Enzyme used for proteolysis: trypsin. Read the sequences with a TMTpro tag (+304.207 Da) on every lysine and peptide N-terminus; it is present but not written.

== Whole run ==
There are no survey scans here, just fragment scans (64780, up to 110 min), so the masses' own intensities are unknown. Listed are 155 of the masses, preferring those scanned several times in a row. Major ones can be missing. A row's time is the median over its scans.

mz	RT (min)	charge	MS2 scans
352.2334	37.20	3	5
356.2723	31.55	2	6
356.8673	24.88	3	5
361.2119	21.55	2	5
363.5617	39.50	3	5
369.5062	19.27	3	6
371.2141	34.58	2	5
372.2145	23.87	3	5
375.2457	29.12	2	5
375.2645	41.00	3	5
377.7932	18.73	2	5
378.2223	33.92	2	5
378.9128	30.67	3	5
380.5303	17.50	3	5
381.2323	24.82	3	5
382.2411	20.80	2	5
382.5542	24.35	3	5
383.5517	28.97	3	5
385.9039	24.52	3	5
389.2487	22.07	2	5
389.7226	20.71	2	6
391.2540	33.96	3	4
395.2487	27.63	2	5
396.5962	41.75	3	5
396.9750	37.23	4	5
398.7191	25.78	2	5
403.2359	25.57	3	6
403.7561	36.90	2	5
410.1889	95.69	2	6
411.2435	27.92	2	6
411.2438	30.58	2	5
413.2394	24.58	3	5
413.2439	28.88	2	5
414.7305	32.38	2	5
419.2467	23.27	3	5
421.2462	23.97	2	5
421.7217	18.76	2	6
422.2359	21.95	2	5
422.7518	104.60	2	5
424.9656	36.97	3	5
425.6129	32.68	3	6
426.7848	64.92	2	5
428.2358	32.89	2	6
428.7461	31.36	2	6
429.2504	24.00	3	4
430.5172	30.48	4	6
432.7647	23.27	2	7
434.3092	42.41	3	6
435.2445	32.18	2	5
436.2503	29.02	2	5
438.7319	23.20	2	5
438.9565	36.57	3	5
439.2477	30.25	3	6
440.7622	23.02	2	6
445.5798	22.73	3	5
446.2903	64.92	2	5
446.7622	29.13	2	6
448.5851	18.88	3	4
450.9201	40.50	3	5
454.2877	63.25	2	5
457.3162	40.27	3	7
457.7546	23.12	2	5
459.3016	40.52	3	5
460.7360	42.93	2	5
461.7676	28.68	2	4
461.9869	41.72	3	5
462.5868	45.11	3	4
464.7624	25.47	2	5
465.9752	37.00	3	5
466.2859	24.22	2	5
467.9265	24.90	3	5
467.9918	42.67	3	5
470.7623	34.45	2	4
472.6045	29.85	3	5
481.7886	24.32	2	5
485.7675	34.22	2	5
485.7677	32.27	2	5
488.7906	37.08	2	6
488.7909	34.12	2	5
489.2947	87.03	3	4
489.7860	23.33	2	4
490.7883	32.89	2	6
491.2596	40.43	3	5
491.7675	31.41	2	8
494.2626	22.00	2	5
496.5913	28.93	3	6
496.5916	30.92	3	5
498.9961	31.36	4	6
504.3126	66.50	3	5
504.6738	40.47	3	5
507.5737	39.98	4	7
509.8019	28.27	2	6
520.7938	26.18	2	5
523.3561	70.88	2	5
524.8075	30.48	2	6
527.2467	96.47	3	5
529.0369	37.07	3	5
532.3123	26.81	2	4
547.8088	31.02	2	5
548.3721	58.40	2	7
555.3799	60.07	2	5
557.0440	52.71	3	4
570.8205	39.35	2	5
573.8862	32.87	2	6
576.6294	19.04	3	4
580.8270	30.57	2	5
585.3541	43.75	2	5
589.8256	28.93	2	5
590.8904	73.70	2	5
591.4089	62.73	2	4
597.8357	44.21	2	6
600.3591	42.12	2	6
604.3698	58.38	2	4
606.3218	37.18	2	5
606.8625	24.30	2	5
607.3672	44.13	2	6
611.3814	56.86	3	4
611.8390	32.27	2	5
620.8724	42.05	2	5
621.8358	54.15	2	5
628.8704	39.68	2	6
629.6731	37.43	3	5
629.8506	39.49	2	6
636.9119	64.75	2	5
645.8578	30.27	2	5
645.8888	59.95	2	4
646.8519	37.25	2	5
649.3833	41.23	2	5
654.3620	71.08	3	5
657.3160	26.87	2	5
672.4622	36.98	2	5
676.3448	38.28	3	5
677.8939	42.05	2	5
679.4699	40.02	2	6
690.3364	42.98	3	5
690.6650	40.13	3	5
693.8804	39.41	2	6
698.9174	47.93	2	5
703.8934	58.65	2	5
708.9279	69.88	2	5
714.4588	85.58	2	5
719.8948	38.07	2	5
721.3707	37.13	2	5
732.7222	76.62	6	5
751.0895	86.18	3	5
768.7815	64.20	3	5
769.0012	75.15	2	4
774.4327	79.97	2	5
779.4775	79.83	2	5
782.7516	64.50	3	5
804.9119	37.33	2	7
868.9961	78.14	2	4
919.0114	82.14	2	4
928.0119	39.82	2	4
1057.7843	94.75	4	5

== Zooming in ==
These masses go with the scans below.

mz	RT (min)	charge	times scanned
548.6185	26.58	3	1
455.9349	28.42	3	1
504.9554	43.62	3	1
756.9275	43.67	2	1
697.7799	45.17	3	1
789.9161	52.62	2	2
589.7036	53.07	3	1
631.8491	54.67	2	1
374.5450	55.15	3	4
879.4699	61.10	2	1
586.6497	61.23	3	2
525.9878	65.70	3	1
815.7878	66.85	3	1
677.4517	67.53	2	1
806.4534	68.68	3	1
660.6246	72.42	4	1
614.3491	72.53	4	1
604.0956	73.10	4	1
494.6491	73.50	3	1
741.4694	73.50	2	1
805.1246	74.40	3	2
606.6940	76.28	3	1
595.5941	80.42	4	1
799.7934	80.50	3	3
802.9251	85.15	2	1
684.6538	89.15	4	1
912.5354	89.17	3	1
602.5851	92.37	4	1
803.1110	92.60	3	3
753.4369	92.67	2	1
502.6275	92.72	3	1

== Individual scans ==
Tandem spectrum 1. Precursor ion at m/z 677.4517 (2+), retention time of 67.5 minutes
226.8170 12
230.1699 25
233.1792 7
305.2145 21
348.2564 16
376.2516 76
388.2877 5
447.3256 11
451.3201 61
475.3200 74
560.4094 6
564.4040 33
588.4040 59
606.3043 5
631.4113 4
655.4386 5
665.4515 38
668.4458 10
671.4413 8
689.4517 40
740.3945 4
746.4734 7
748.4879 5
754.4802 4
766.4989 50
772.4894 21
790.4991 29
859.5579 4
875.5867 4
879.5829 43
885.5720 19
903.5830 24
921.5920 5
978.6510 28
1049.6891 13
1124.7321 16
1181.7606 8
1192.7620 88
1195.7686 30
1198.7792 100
ID: AVLTTLK
Est. probability: 99%
What each peak is: {"376.2516": "b1", "475.3200": "b2", "451.3201": "y1", "588.4040": "b3", "766.4989": "y4", "879.5829": "y5", "689.4517": "b4", "665.4515": "y3", "564.4040": "y2", "790.4991": "b5", "978.6510": "y6", "903.5830": "b6", "305.2145": "cleaved tag", "772.4894": "b5-18", "885.5720": "b6-18", "348.2564": "a1", "447.3256": "a2", "668.4458": "p-18(2+)", "671.4413": "b4-18", "560.4094": "a3", "748.4879": "y4-18", "875.5867": "a6"}

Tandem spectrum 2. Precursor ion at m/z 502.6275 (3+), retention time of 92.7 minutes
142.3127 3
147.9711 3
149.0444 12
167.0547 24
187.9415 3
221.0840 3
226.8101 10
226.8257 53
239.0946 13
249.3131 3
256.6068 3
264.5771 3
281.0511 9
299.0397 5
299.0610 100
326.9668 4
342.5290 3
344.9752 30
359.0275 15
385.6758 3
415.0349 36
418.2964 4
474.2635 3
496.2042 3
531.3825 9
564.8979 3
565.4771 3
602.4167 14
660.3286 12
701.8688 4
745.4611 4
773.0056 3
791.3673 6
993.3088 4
ID: LLALMGELEGR
Est. probability: 55%
Other candidates: LLAIMGELEGR, 30%
Mass alone cannot separate the I and L versions.
What each peak is for the leading candidate: {"602.4167": "b3", "660.3286": "y6", "531.3825": "b2", "791.3673": "y7", "418.2964": "b1", "474.2635": "y4"}

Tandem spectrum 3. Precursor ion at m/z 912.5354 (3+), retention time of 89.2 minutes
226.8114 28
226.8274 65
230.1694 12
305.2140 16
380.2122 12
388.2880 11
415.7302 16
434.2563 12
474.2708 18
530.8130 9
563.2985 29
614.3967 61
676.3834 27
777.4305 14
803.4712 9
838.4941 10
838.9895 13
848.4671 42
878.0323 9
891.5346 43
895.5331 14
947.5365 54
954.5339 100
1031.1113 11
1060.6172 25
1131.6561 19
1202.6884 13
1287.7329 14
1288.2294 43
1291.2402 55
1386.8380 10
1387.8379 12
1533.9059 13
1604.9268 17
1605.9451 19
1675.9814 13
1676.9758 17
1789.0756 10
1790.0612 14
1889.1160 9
ID: EEITAVLAAFKPQDQVVLR
Est. probability: 99%
What each peak is: {"954.5339": "y8", "614.3967": "y5", "947.5365": "b6", "891.5346": "b11(2+)", "848.4671": "b5", "563.2985": "b2", "676.3834": "b3", "1060.6172": "b7", "1131.6561": "b8", "1676.9758": "y12 M+1", "305.2140": "cleaved tag", "777.4305": "b4", "838.9895": "y12(2+) M+1", "1202.6884": "b9", "1533.9059": "y10", "1675.9814": "y12", "1387.8379": "y9 M+1", "434.2563": "b1", "838.4941": "y12(2+)", "1386.8380": "y9", "1789.0756": "y13"}

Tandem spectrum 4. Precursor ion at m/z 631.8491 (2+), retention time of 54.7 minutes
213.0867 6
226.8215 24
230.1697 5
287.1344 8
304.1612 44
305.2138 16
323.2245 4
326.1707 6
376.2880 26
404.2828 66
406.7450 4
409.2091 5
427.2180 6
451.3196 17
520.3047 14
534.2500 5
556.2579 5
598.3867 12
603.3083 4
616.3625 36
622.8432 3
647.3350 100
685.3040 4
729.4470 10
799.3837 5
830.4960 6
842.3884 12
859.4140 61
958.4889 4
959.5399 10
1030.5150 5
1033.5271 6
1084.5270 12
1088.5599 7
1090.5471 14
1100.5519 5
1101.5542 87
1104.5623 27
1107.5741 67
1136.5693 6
ID: VPDLTEER
Est. probability: 99%
What each peak is: {"647.3350": "y5", "404.2828": "b1", "859.4140": "y7", "304.1612": "y2", "616.3625": "b3", "376.2880": "a1", "305.2138": "cleaved tag", "842.3884": "y7-17", "959.5399": "b6", "729.4470": "b4", "287.1344": "y2-17", "830.4960": "b5", "326.1707": "int(PDL)", "427.2180": "int(PDLT)", "213.0867": "int(PD)", "556.2579": "int(PDLTE)", "534.2500": "y4", "685.3040": "int(PDLTEE)", "622.8432": "p-18(2+)"}

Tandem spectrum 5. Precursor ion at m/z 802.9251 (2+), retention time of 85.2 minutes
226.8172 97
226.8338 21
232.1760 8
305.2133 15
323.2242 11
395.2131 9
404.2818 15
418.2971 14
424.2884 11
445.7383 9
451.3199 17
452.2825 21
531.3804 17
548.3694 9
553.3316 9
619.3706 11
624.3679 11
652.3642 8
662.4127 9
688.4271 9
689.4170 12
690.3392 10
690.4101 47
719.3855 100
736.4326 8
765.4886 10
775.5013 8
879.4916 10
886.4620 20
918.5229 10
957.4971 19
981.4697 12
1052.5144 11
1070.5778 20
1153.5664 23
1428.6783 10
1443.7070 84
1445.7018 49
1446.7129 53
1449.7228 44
ID: FTAFDALMTQR
Est. probability: 99%
What each peak is: {"719.3855": "y6", "1153.5664": "y10", "452.2825": "b1", "1070.5778": "b7", "886.4620": "b5", "957.4971": "b6", "305.2133": "cleaved tag", "981.4697": "y8", "424.2884": "a1", "1052.5144": "y9", "624.3679": "b3", "553.3316": "b2"}

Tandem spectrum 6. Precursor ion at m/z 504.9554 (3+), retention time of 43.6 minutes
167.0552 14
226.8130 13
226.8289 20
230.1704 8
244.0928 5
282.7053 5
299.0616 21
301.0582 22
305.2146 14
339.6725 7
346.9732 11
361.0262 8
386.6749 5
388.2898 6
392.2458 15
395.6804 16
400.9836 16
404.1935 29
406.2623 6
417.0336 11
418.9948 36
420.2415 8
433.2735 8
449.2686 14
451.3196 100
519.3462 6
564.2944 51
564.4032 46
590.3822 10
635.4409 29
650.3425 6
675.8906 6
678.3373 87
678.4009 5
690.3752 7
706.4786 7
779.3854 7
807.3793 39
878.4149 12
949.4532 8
ID: SGDNEAALK
Est. probability: 99%
What each peak is: {"451.3196": "y1", "678.3373": "b4", "564.2944": "b3", "564.4032": "y2", "807.3793": "b5", "635.4409": "y3", "392.2458": "b1", "449.2686": "b2", "305.2146": "cleaved tag", "878.4149": "b6", "949.4532": "b7", "779.3854": "a5", "706.4786": "y4", "650.3425": "a4", "244.0928": "int(NE)", "282.7053": "y2(2+)"}

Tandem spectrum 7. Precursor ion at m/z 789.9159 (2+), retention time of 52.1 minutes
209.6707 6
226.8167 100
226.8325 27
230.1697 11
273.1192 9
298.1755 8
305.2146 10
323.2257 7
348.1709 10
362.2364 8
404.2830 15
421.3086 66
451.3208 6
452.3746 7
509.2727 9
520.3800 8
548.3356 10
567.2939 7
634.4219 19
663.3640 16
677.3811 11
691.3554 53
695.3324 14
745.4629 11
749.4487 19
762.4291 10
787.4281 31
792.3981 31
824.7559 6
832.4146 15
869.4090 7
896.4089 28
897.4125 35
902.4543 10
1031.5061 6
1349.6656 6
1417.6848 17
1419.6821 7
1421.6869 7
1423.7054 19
ID: unassigned

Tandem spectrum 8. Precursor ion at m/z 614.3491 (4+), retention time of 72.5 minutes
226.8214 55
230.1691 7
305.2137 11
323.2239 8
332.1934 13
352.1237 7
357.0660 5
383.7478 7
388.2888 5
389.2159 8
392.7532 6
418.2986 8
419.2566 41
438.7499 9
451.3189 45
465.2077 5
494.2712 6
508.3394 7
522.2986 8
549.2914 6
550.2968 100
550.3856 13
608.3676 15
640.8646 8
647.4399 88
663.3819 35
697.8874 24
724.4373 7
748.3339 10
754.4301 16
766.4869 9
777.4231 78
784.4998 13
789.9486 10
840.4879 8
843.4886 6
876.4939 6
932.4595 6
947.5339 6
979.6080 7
ID: NMINVALNN(-17.03)GTLQHPVK
Est. probability: 40%
Other candidates: NMINVALNNGTLQ(-17.03)HPVK, 25%; NMINVALN(-17.03)NGTLQHPVK, 5%
Too few site-determining ions to place the modification firmly.
What each peak is for the leading candidate: {"550.2968": "b2", "647.4399": "y3", "777.4231": "b4", "451.3189": "y1", "419.2566": "b1", "663.3819": "b3", "697.8874": "y10(2+)", "754.4301": "y11(2+)", "784.4998": "y4", "550.3856": "y2", "305.2137": "cleaved tag", "789.9486": "y12(2+)", "766.4869": "y4-18", "522.2986": "a2", "640.8646": "y9(2+)", "876.4939": "b5", "392.7532": "y4(2+)", "947.5339": "b6"}

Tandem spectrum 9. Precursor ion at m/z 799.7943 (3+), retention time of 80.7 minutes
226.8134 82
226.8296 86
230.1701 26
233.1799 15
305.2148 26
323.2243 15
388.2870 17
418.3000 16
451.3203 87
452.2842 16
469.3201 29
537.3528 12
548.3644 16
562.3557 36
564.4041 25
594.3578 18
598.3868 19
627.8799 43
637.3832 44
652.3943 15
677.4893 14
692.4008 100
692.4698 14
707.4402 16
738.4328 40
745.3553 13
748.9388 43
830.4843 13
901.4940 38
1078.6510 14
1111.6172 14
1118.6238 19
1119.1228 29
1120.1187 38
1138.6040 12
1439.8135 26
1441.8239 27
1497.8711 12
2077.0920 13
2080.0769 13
ID: KISWMEIYTGEK
Est. probability: 99%
What each peak is: {"692.4008": "b6(2+)", "451.3203": "y1", "637.3832": "y3", "627.8799": "b5(2+)", "748.9388": "b7(2+)", "738.4328": "y4", "901.4940": "y5", "562.3557": "b4(2+)", "469.3201": "b3(2+)", "305.2148": "cleaved tag"}

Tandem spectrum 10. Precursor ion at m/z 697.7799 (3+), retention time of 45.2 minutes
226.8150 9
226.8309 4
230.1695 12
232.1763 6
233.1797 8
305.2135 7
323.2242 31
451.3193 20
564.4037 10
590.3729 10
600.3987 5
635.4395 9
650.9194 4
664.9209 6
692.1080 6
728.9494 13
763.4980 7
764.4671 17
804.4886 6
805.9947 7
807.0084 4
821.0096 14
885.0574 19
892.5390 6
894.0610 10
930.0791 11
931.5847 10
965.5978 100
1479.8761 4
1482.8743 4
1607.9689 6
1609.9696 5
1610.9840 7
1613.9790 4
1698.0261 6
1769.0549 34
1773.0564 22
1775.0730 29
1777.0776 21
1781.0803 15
ID: unassigned

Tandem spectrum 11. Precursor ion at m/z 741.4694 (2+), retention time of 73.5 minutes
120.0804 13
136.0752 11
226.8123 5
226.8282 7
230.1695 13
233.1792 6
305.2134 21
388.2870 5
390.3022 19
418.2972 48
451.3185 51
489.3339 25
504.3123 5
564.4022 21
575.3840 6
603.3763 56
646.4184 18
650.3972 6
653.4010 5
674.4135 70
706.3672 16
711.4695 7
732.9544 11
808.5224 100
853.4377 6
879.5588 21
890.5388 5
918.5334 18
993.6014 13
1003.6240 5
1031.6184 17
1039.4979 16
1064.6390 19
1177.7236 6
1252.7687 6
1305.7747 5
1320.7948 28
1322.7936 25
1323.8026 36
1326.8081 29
ID: LANAPFIK
Est. probability: 99%
What each peak is: {"808.5224": "y4", "674.4135": "b4", "603.3763": "b3", "451.3185": "y1", "418.2972": "b1", "489.3339": "b2", "564.4022": "y2", "879.5588": "y5", "305.2134": "cleaved tag", "1064.6390": "y7", "390.3022": "a1", "918.5334": "b6", "646.4184": "a4", "1031.6184": "b7", "120.0804": "Imm-F", "993.6014": "y6", "732.9544": "p-17(2+)", "711.4695": "y3", "575.3840": "a3", "1003.6240": "a7", "890.5388": "a6"}

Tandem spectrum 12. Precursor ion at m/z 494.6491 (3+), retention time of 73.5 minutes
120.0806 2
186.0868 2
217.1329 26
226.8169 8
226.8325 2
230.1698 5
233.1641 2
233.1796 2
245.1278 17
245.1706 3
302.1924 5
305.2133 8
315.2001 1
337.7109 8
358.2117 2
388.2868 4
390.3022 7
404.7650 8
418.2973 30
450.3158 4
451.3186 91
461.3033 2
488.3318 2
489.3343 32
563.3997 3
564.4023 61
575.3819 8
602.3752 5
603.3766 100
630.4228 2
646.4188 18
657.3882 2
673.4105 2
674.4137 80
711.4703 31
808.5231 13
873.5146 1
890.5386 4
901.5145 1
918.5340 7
The same neutral mass as scan 11, at another charge and at about the same time. Recurring here: that scan's b2, b3, b4, b6, y1, y2, y3 and y4.
ID: LANAPFIK
Est. probability: 99%
What each peak is: {"603.3766": "b3", "451.3186": "y1", "674.4137": "b4", "564.4023": "y2", "489.3343": "b2", "711.4703": "y3", "418.2973": "b1", "217.1329": "int(PF-28)", "646.4188": "a4", "245.1278": "int(PF)", "808.5231": "y4", "575.3819": "a3", "404.7650": "y4(2+)", "305.2133": "cleaved tag", "918.5340": "b6", "390.3022": "a1", "890.5386": "a6", "186.0868": "int(AN)", "120.0806": "Imm-F", "657.3882": "b4-17", "358.2117": "int(PFI)", "901.5145": "b6-17"}

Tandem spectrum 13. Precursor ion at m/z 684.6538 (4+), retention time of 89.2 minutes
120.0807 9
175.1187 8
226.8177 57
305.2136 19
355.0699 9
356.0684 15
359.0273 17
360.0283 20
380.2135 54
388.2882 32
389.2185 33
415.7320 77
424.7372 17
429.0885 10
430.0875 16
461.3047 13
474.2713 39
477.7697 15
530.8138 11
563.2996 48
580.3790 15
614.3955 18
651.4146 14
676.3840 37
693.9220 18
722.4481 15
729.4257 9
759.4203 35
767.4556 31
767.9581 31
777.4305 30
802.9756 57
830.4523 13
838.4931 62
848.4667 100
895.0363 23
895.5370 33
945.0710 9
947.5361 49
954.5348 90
Same neutral mass as scan 3, at another charge and at about the same time. Shared peaks include that scan's b2, b3, b4, b5, b6, y5, y8 and y12(2+).
ID: EEITAVLAAFKPQDQVVLR
Est. probability: 99%
What each peak is: {"848.4667": "b5", "954.5348": "y8", "838.4931": "y12(2+)", "802.9756": "y11(2+)", "947.5361": "b6", "563.2996": "b2", "676.3840": "b3", "759.4203": "b4-18", "895.5370": "y13(2+) M+1", "767.9581": "y10(2+) M+1", "767.4556": "y10(2+)", "777.4305": "b4", "895.0363": "y13(2+)", "305.2136": "cleaved tag", "614.3955": "y5", "693.9220": "y9(2+)", "722.4481": "int(AAFK)", "580.3790": "int(FK)", "477.7697": "y8(2+)", "651.4146": "int(AFK)", "830.4523": "b5-18", "729.4257": "y6", "120.0807": "Imm-F", "175.1187": "y1"}

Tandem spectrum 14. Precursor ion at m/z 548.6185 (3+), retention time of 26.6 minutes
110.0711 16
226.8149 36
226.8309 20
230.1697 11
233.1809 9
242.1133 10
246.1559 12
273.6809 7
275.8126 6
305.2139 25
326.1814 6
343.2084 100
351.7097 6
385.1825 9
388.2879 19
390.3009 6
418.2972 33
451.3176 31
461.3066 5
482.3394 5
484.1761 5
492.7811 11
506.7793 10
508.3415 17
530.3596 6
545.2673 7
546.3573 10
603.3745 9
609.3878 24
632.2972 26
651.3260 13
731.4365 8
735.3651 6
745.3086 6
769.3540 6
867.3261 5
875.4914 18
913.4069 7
ID: IQGQSGHSSDPAR
Est. probability: 99%
What each peak is: {"343.2084": "y3", "418.2972": "b1", "632.2972": "y6", "305.2139": "cleaved tag", "875.4914": "b6", "110.0711": "Imm-H", "651.3260": "b10(2+)", "246.1559": "y2", "546.3573": "b2", "506.7793": "b7(2+)", "603.3745": "b3", "385.1825": "y7(2+)", "731.4365": "b4", "545.2673": "y5", "913.4069": "y9", "735.3651": "b12(2+)", "326.1814": "y3-17", "769.3540": "y7", "390.3009": "a1"}

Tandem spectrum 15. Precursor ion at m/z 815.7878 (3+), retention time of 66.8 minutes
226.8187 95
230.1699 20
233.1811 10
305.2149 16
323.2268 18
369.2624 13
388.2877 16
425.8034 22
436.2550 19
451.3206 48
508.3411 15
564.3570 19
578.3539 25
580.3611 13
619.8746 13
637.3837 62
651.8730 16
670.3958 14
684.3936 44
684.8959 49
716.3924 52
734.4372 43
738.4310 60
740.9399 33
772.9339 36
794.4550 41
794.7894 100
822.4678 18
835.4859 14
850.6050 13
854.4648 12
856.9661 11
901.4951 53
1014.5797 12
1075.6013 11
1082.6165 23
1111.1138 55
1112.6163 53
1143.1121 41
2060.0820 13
Against scan 9, the neutral mass is about 47.98 Da heavier. The peaks in common include scan 9's y1, y3, y4 and y5. Moved by the same mass, divided by the ion's charge: that scan's b5(2+) to 651.8730, b6(2+) to 716.3924, b7(2+) to 772.9339.
ID: KISW(+31.99)M(+15.99)EIYTGEK
Est. probability: 90%
What each peak is: {"794.7894": "p-64(3+) M+1", "637.3837": "y3", "738.4310": "y4", "901.4951": "y5", "716.3924": "b6(2+)", "451.3206": "y1", "794.4550": "p-64(3+)", "772.9339": "b7(2+)", "578.3539": "b4(2+)", "425.8034": "b2(2+)", "305.2149": "cleaved tag", "651.8730": "b5(2+)", "580.3611": "y2", "369.2624": "b1(2+)", "850.6050": "b2", "854.4648": "b8(2+)", "1014.5797": "y6"}

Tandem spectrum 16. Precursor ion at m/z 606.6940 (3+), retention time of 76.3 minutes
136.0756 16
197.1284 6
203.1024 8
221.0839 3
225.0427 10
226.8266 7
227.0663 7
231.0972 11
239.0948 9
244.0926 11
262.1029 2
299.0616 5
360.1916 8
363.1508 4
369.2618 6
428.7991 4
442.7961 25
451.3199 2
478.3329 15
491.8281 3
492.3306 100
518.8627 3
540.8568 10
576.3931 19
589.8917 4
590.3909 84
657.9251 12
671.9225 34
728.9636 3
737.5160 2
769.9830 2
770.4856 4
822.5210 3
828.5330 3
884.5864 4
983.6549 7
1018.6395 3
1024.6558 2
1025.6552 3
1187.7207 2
ID: KFVPVYITEN
Est. probability: 99%
What each peak is: {"492.3306": "b3(2+)", "590.3909": "b5(2+)", "671.9225": "b6(2+)", "442.7961": "b2(2+)", "136.0756": "Imm-Y", "231.0972": "int(TE)", "244.0926": "y2-18", "540.8568": "b4(2+)", "203.1024": "int(TE-28)", "360.1916": "int(PVY)", "983.6549": "b3", "197.1284": "int(VP)", "369.2618": "b1(2+)", "884.5864": "b2", "363.1508": "y3", "262.1029": "y2", "737.5160": "b1", "769.9830": "b8-18(2+)"}

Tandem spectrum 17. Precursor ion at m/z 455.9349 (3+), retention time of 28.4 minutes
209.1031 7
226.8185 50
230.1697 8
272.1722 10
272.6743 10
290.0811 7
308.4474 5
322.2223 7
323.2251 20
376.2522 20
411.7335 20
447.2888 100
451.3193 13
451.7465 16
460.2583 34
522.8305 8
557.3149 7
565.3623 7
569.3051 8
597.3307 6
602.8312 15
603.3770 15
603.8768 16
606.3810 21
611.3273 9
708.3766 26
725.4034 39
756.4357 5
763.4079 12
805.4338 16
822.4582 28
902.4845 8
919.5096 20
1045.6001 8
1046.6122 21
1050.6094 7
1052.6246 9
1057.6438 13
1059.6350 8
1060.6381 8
ID: AAPPPAQ(+0.98)RPR
Est. probability: 98%
What each peak is: {"447.2888": "b2", "725.4034": "y6", "460.2583": "y8(2+)", "822.4582": "y7", "708.3766": "y6-17", "919.5096": "y8", "376.2522": "b1", "411.7335": "y7(2+)", "805.4338": "y7-17", "451.7465": "y8-17(2+)", "272.1722": "y2", "611.3273": "y5-17", "902.4845": "y8-17", "557.3149": "y4"}

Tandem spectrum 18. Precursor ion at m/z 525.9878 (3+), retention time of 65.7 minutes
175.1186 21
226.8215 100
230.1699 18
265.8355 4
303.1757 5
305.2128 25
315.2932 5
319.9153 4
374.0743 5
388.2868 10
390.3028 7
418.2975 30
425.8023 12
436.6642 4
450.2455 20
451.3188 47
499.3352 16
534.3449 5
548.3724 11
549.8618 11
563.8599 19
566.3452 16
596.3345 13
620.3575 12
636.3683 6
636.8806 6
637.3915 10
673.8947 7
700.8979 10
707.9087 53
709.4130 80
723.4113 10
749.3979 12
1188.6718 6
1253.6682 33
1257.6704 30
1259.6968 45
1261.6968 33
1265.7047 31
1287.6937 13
ID: LKFEFQR
Est. probability: 99%
What each peak is: {"418.2975": "b1", "305.2128": "cleaved tag", "175.1186": "y1", "450.2455": "y3", "563.8599": "b4(2+)", "499.3352": "b3(2+)", "425.8023": "b2(2+)", "637.3915": "b5(2+)", "390.3028": "a1", "303.1757": "y2"}

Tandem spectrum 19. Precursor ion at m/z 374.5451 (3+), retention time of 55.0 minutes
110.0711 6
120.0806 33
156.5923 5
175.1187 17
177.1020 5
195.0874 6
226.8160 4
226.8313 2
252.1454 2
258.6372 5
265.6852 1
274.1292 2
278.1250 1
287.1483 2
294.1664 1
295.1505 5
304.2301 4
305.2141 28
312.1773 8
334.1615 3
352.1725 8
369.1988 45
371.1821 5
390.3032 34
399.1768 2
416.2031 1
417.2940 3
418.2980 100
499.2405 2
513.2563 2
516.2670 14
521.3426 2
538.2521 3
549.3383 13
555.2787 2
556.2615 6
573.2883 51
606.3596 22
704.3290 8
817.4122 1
ID: LMGFGHR
Est. probability: 99%
What each peak is: {"418.2980": "b1", "573.2883": "y5", "369.1988": "y3", "390.3032": "a1", "120.0806": "Imm-F", "305.2141": "cleaved tag", "606.3596": "b3", "175.1187": "y1", "516.2670": "y4", "549.3383": "b2", "312.1773": "y2", "352.1725": "y3-17", "704.3290": "y6", "556.2615": "y5-17", "195.0874": "int(GH)", "110.0711": "Imm-H", "295.1505": "y2-17", "258.6372": "y4(2+)", "156.5923": "y2(2+)", "399.1768": "int(GFGH)", "287.1483": "y5(2+)", "521.3426": "a2", "499.2405": "y4-17", "294.1664": "y2-18"}

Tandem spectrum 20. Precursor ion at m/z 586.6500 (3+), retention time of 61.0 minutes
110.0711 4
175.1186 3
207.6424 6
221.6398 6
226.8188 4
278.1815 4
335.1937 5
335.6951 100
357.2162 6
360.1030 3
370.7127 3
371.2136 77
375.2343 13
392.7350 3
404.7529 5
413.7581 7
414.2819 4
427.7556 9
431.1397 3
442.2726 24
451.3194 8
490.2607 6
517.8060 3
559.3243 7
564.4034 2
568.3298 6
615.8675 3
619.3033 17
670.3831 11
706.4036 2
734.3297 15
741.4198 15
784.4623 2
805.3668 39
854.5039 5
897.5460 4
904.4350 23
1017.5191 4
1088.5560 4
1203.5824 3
ID: HLDALVADEDLSR
Est. probability: 99%
What each peak is: {"335.6951": "b3(2+)", "371.2136": "b4(2+)", "805.3668": "y7", "442.2726": "b1", "904.4350": "y8", "619.3033": "y5", "734.3297": "y6", "741.4198": "b4", "375.2343": "y3", "670.3831": "b3", "427.7556": "b5(2+)", "221.6398": "b1(2+)", "490.2607": "y4", "854.5039": "b5", "1017.5191": "y9", "1088.5560": "y10", "414.2819": "a1", "278.1815": "b2(2+)", "110.0711": "Imm-H", "1203.5824": "y11", "175.1186": "y1", "360.1030": "int(DED)", "431.1397": "int(ADED)"}

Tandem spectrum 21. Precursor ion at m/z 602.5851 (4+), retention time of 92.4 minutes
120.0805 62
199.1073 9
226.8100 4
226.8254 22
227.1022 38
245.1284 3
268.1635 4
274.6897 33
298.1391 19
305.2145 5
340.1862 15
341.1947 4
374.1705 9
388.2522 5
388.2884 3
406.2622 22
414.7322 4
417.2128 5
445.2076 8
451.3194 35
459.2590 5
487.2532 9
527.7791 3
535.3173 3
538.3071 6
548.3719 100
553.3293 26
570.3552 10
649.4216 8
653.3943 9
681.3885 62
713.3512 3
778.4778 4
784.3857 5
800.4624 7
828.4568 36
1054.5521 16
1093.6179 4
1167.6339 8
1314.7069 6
ID: TFQFPEIFPEAFTPK
Est. probability: 99%
What each peak is: {"548.3719": "y2", "681.3885": "b3", "120.0805": "Imm-F", "227.1022": "int(PE)", "828.4568": "b4", "451.3194": "y1", "274.6897": "y2(2+)", "553.3293": "b2", "406.2622": "b1", "298.1391": "int(PEA)", "1054.5521": "b6", "340.1862": "int(PEI)", "374.1705": "int(FPE)", "487.2532": "int(FPEI)", "199.1073": "int(TP)", "653.3943": "a3", "1167.6339": "b7", "445.2076": "int(FPEA)", "649.4216": "y3", "800.4624": "a4", "538.3071": "y7-18(2+)", "1314.7069": "b8", "417.2128": "int(AFTP)", "305.2145": "cleaved tag", "1093.6179": "y7", "778.4778": "y4-18", "535.3173": "b2-18", "245.1284": "int(FP)", "713.3512": "int(PEIFPE)"}

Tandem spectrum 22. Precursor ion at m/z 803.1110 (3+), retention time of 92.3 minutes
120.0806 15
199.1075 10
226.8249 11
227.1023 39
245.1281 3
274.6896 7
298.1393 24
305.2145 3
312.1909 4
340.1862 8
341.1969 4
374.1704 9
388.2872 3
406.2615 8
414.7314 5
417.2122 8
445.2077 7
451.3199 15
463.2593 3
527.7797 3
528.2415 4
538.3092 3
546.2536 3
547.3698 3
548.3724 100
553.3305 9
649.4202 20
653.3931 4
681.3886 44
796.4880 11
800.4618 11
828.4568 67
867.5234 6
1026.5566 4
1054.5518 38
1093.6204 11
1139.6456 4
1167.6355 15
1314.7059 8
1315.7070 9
Same neutral mass as scan 21, at another charge and at about the same time. Recurring here: scan 21's b6, b7, b8, y1, y2, y2(2+), y3 and y7.
ID: TFQFPEIFPEAFTPK
Est. probability: 99%
What each peak is: {"548.3724": "y2", "828.4568": "b4", "681.3886": "b3", "227.1023": "int(PE)", "1054.5518": "b6", "298.1393": "int(PEA)", "649.4202": "y3", "1167.6355": "b7", "120.0806": "Imm-F", "451.3199": "y1", "800.4618": "a4", "796.4880": "y4", "1093.6204": "y7", "199.1075": "int(TP)", "374.1704": "int(FPE)", "553.3305": "b2", "1315.7070": "b8 M+1", "406.2615": "b1", "1314.7059": "b8", "340.1862": "int(PEI)", "417.2122": "int(AFTP)", "445.2077": "int(FPEA)", "274.6896": "y2(2+)", "867.5234": "y5", "1139.6456": "a7", "653.3931": "a3", "1026.5566": "a6", "546.2536": "int(PEAFT)", "305.2145": "cleaved tag", "245.1281": "int(FP)", "538.3092": "y7-18(2+)"}

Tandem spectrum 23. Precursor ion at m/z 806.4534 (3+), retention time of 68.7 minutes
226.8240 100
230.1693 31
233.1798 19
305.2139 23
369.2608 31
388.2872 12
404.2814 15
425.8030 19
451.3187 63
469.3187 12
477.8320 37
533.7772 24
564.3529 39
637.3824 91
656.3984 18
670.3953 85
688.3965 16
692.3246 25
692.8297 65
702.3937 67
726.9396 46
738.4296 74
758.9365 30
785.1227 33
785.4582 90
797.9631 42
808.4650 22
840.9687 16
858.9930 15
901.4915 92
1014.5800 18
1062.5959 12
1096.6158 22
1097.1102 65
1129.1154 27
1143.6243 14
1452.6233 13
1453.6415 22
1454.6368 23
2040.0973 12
Relative to scan 9, this peptide measures about 19.98 Da heavier. Shared peaks include that scan's b3(2+), y1, y3, y4 and y5. Moved by the same mass, divided by the ion's charge: scan 9's b6(2+) to 702.3937, b7(2+) to 758.9365.
ID: KISW(+3.99)M(+15.99)EIYTGEK
Est. probability: 90%
What each peak is: {"901.4915": "y5", "637.3824": "y3", "785.4582": "p-64(3+) M+1", "738.4296": "y4", "702.3937": "b6(2+)", "451.3187": "y1", "564.3529": "b4(2+)", "785.1227": "p-64(3+)", "369.2608": "b1(2+)", "758.9365": "b7(2+)", "305.2139": "cleaved tag", "425.8030": "b2(2+)", "1014.5800": "y6", "1143.6243": "y7", "469.3187": "b3(2+)"}

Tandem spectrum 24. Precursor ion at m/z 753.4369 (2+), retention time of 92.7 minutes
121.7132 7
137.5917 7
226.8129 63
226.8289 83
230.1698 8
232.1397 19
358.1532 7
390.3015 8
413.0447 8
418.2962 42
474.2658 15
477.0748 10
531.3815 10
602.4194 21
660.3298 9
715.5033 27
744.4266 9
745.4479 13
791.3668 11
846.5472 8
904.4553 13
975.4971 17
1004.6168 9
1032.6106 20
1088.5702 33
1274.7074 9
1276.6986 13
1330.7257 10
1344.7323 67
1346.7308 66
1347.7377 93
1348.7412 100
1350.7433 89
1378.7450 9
ID: LLALMGELEGR
Est. probability: 65%
Other candidates: LLAIMGELEGR, 35%
Mass alone cannot separate the I and L versions.
What each peak is for the leading candidate: {"418.2962": "b1", "1088.5702": "y10", "715.5033": "b4", "602.4194": "b3", "1032.6106": "b7", "232.1397": "y2", "975.4971": "y9", "474.2658": "y4", "904.4553": "y8", "791.3668": "y7", "531.3815": "b2", "1004.6168": "a7", "744.4266": "p-18(2+)", "660.3298": "y6", "390.3015": "a1", "846.5472": "b5"}

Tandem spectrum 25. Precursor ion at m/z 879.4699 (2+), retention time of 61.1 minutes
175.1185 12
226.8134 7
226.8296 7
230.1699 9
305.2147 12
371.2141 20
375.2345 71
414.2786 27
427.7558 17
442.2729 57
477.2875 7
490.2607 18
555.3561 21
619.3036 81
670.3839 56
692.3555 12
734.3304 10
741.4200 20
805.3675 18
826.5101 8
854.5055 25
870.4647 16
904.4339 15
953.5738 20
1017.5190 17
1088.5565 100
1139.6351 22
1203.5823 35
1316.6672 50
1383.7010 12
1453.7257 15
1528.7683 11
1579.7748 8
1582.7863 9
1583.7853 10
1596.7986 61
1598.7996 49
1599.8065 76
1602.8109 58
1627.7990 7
Same neutral mass as scan 20, at another charge and at about the same time. Recurring here: that scan's y4, y5, y6, y7, y8, y9, y10 and y11.
ID: HLDALVADEDLSR
Est. probability: 99%
What each peak is: {"1088.5565": "y10", "619.3036": "y5", "375.2345": "y3", "442.2729": "b1", "670.3839": "b3", "1316.6672": "y12", "1203.5823": "y11", "414.2786": "a1", "854.5055": "b5", "1139.6351": "b8", "555.3561": "b2", "953.5738": "b6", "741.4200": "b4", "490.2607": "y4", "805.3675": "y7", "1017.5190": "y9", "870.4647": "p-18(2+)", "904.4339": "y8", "1383.7010": "b10", "175.1185": "y1", "305.2147": "cleaved tag", "692.3555": "b10(2+)", "734.3304": "y6", "826.5101": "a5", "477.2875": "b6(2+)"}

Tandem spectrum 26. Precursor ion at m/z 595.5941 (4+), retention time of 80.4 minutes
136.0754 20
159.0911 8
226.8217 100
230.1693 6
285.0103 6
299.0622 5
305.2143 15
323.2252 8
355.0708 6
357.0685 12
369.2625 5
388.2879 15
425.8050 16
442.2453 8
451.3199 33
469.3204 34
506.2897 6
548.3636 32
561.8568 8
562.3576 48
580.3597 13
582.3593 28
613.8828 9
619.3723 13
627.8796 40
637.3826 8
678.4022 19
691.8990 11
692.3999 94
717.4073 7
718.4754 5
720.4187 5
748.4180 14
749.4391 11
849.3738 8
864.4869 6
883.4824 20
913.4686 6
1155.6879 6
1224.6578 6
ID: no peptide assigned

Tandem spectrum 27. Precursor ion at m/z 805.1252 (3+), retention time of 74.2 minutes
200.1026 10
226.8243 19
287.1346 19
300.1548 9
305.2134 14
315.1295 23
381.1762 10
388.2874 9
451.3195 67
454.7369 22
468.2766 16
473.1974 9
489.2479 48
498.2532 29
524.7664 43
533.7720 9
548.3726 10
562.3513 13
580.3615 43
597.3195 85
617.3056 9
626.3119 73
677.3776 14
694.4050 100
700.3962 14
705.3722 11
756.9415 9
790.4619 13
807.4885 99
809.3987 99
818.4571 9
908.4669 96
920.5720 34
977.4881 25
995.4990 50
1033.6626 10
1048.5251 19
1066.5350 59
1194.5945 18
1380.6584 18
Against scan 23, the neutral mass is about 3.98 Da lighter. Shared peaks include that scan's y1. Shifted by that mass, divided by the ion's charge: that scan's b6(2+) to 700.3962, b7(2+) to 756.9415.
ID: KISWM(+15.99)EIYTGEK
Est. probability: 90%
What each peak is: {"451.3195": "y1", "580.3615": "y2", "700.3962": "b6(2+)", "305.2134": "cleaved tag", "562.3513": "y2-18", "756.9415": "b7(2+)"}

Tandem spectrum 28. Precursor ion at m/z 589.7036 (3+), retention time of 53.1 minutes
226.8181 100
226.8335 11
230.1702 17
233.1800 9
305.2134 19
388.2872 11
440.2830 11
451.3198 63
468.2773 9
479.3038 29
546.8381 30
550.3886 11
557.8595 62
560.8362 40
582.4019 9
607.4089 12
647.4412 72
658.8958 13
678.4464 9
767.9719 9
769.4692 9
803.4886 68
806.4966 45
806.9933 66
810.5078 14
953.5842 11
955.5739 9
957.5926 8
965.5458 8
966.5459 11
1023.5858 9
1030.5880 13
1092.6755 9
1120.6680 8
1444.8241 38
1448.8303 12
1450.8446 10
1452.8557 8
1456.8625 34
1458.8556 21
ID: KYGYPVK
Est. probability: 99%
What each peak is: {"647.4412": "y3", "451.3198": "y1", "560.8362": "b4(2+)", "479.3038": "b3(2+)", "305.2134": "cleaved tag", "810.5078": "y4", "1030.5880": "y6", "658.8958": "b6(2+)", "550.3886": "y2", "1092.6755": "a4", "1120.6680": "b4", "957.5926": "b3"}

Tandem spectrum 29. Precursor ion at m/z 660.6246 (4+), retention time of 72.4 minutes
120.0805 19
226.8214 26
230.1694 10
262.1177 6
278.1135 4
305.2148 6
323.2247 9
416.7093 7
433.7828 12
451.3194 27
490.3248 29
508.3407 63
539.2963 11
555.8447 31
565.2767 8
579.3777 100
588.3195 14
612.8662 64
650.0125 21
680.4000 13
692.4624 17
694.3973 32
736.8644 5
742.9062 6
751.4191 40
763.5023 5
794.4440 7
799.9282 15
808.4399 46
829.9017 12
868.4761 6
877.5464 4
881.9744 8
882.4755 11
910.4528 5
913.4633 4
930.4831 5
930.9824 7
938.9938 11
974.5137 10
ID: KELMNYNNFNAIAGK
Est. probability: 99%
What each peak is: {"579.3777": "y3", "612.8662": "b5(2+)", "508.3407": "y2", "808.4399": "b8(2+)", "751.4191": "b7(2+)", "694.3973": "b6(2+)", "555.8447": "b4(2+)", "490.3248": "b3(2+)", "451.3194": "y1", "120.0805": "Imm-F", "692.4624": "y4", "799.9282": "b8-17(2+)", "433.7828": "b2(2+)", "882.4755": "b9(2+) M+1", "938.9938": "b10(2+)", "974.5137": "b11(2+)", "881.9744": "b9(2+)", "930.9824": "b10-17(2+) M+1", "262.1177": "int(NF)", "305.2148": "cleaved tag", "742.9062": "b7-17(2+)", "763.5023": "y5", "930.4831": "b10-17(2+)", "278.1135": "int(NY)", "877.5464": "y6"}

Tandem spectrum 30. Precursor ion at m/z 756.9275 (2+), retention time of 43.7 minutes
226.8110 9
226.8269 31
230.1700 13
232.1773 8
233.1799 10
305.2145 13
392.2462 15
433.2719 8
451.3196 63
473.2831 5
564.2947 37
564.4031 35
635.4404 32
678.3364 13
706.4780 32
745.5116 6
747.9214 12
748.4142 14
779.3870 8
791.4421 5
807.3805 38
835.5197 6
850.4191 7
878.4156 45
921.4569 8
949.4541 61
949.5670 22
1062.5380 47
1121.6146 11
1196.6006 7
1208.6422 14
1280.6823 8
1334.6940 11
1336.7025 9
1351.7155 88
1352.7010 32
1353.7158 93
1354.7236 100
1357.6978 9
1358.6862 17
The same neutral mass as scan 6, at another charge and at about the same time. Shared peaks include scan 6's b4, b5, b6, b7, y1, y2, y3 and y4.
ID: SGDNEAALK
Est. probability: 99%
What each peak is: {"451.3196": "y1", "949.4541": "b7", "1062.5380": "b8", "878.4156": "b6", "807.3805": "b5", "564.2947": "b3", "564.4031": "y2", "635.4404": "y3", "706.4780": "y4", "949.5670": "y6", "392.2462": "b1", "748.4142": "p-17(2+)", "678.3364": "b4", "305.2145": "cleaved tag", "747.9214": "p-18(2+)", "1121.6146": "y8", "921.4569": "a7", "779.3870": "a5", "850.4191": "a6", "835.5197": "y5"}

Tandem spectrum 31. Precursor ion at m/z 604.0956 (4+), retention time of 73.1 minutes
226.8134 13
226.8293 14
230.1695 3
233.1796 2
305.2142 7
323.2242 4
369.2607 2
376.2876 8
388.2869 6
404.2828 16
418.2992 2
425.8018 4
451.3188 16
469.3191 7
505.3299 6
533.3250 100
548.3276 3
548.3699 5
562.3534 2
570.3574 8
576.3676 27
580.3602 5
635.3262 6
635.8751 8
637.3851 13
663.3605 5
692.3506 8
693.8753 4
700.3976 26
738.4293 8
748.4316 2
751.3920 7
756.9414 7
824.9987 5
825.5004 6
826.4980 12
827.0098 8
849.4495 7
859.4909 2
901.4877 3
Same neutral mass as scan 27, in a different charge state. Shared peaks include that scan's b6(2+), b7(2+), y1 and y2.
ID: KISWM(+15.99)EIYTGEK
Est. probability: 98%
What each peak is: {"700.3976": "b6(2+)", "451.3188": "y1", "637.3851": "y3", "635.8751": "b5(2+)", "738.4293": "y4", "756.9414": "b7(2+)", "305.2142": "cleaved tag", "469.3191": "b3(2+)", "580.3602": "y2", "425.8018": "b2(2+)", "901.4877": "y5", "369.2607": "b1(2+)", "562.3534": "b4(2+)", "748.4316": "b7-17(2+)"}

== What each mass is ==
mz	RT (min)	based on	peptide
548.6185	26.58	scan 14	IQGQSGHSSDPAR
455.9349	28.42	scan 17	AAPPPAQ(+0.98)RPR
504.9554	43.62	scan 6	SGDNEAALK
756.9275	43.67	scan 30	SGDNEAALK
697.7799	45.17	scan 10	not assigned
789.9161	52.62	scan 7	not assigned
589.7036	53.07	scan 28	KYGYPVK
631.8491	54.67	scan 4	VPDLTEER
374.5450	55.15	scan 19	LMGFGHR
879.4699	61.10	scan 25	HLDALVADEDLSR
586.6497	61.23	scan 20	HLDALVADEDLSR
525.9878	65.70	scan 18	LKFEFQR
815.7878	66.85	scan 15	KISW(+31.99)M(+15.99)EIYTGEK
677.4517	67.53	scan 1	AVLTTLK
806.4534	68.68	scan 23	KISW(+3.99)M(+15.99)EIYTGEK
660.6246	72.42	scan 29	KELMNYNNFNAIAGK
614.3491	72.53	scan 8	NMINVALNN(-17.03)GTLQHPVK (only a guess)
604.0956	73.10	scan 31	KISWM(+15.99)EIYTGEK
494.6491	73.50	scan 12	LANAPFIK
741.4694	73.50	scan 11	LANAPFIK
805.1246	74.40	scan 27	KISWM(+15.99)EIYTGEK
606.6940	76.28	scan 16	KFVPVYITEN
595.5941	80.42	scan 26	not assigned
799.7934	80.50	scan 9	KISWMEIYTGEK
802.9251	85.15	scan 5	FTAFDALMTQR
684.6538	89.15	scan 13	EEITAVLAAFKPQDQVVLR
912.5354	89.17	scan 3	EEITAVLAAFKPQDQVVLR
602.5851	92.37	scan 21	TFQFPEIFPEAFTPK
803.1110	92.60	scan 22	TFQFPEIFPEAFTPK
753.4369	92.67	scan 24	LLALMGELEGR (I or L uncertain)
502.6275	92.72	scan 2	LLALMGELEGR (I or L uncertain)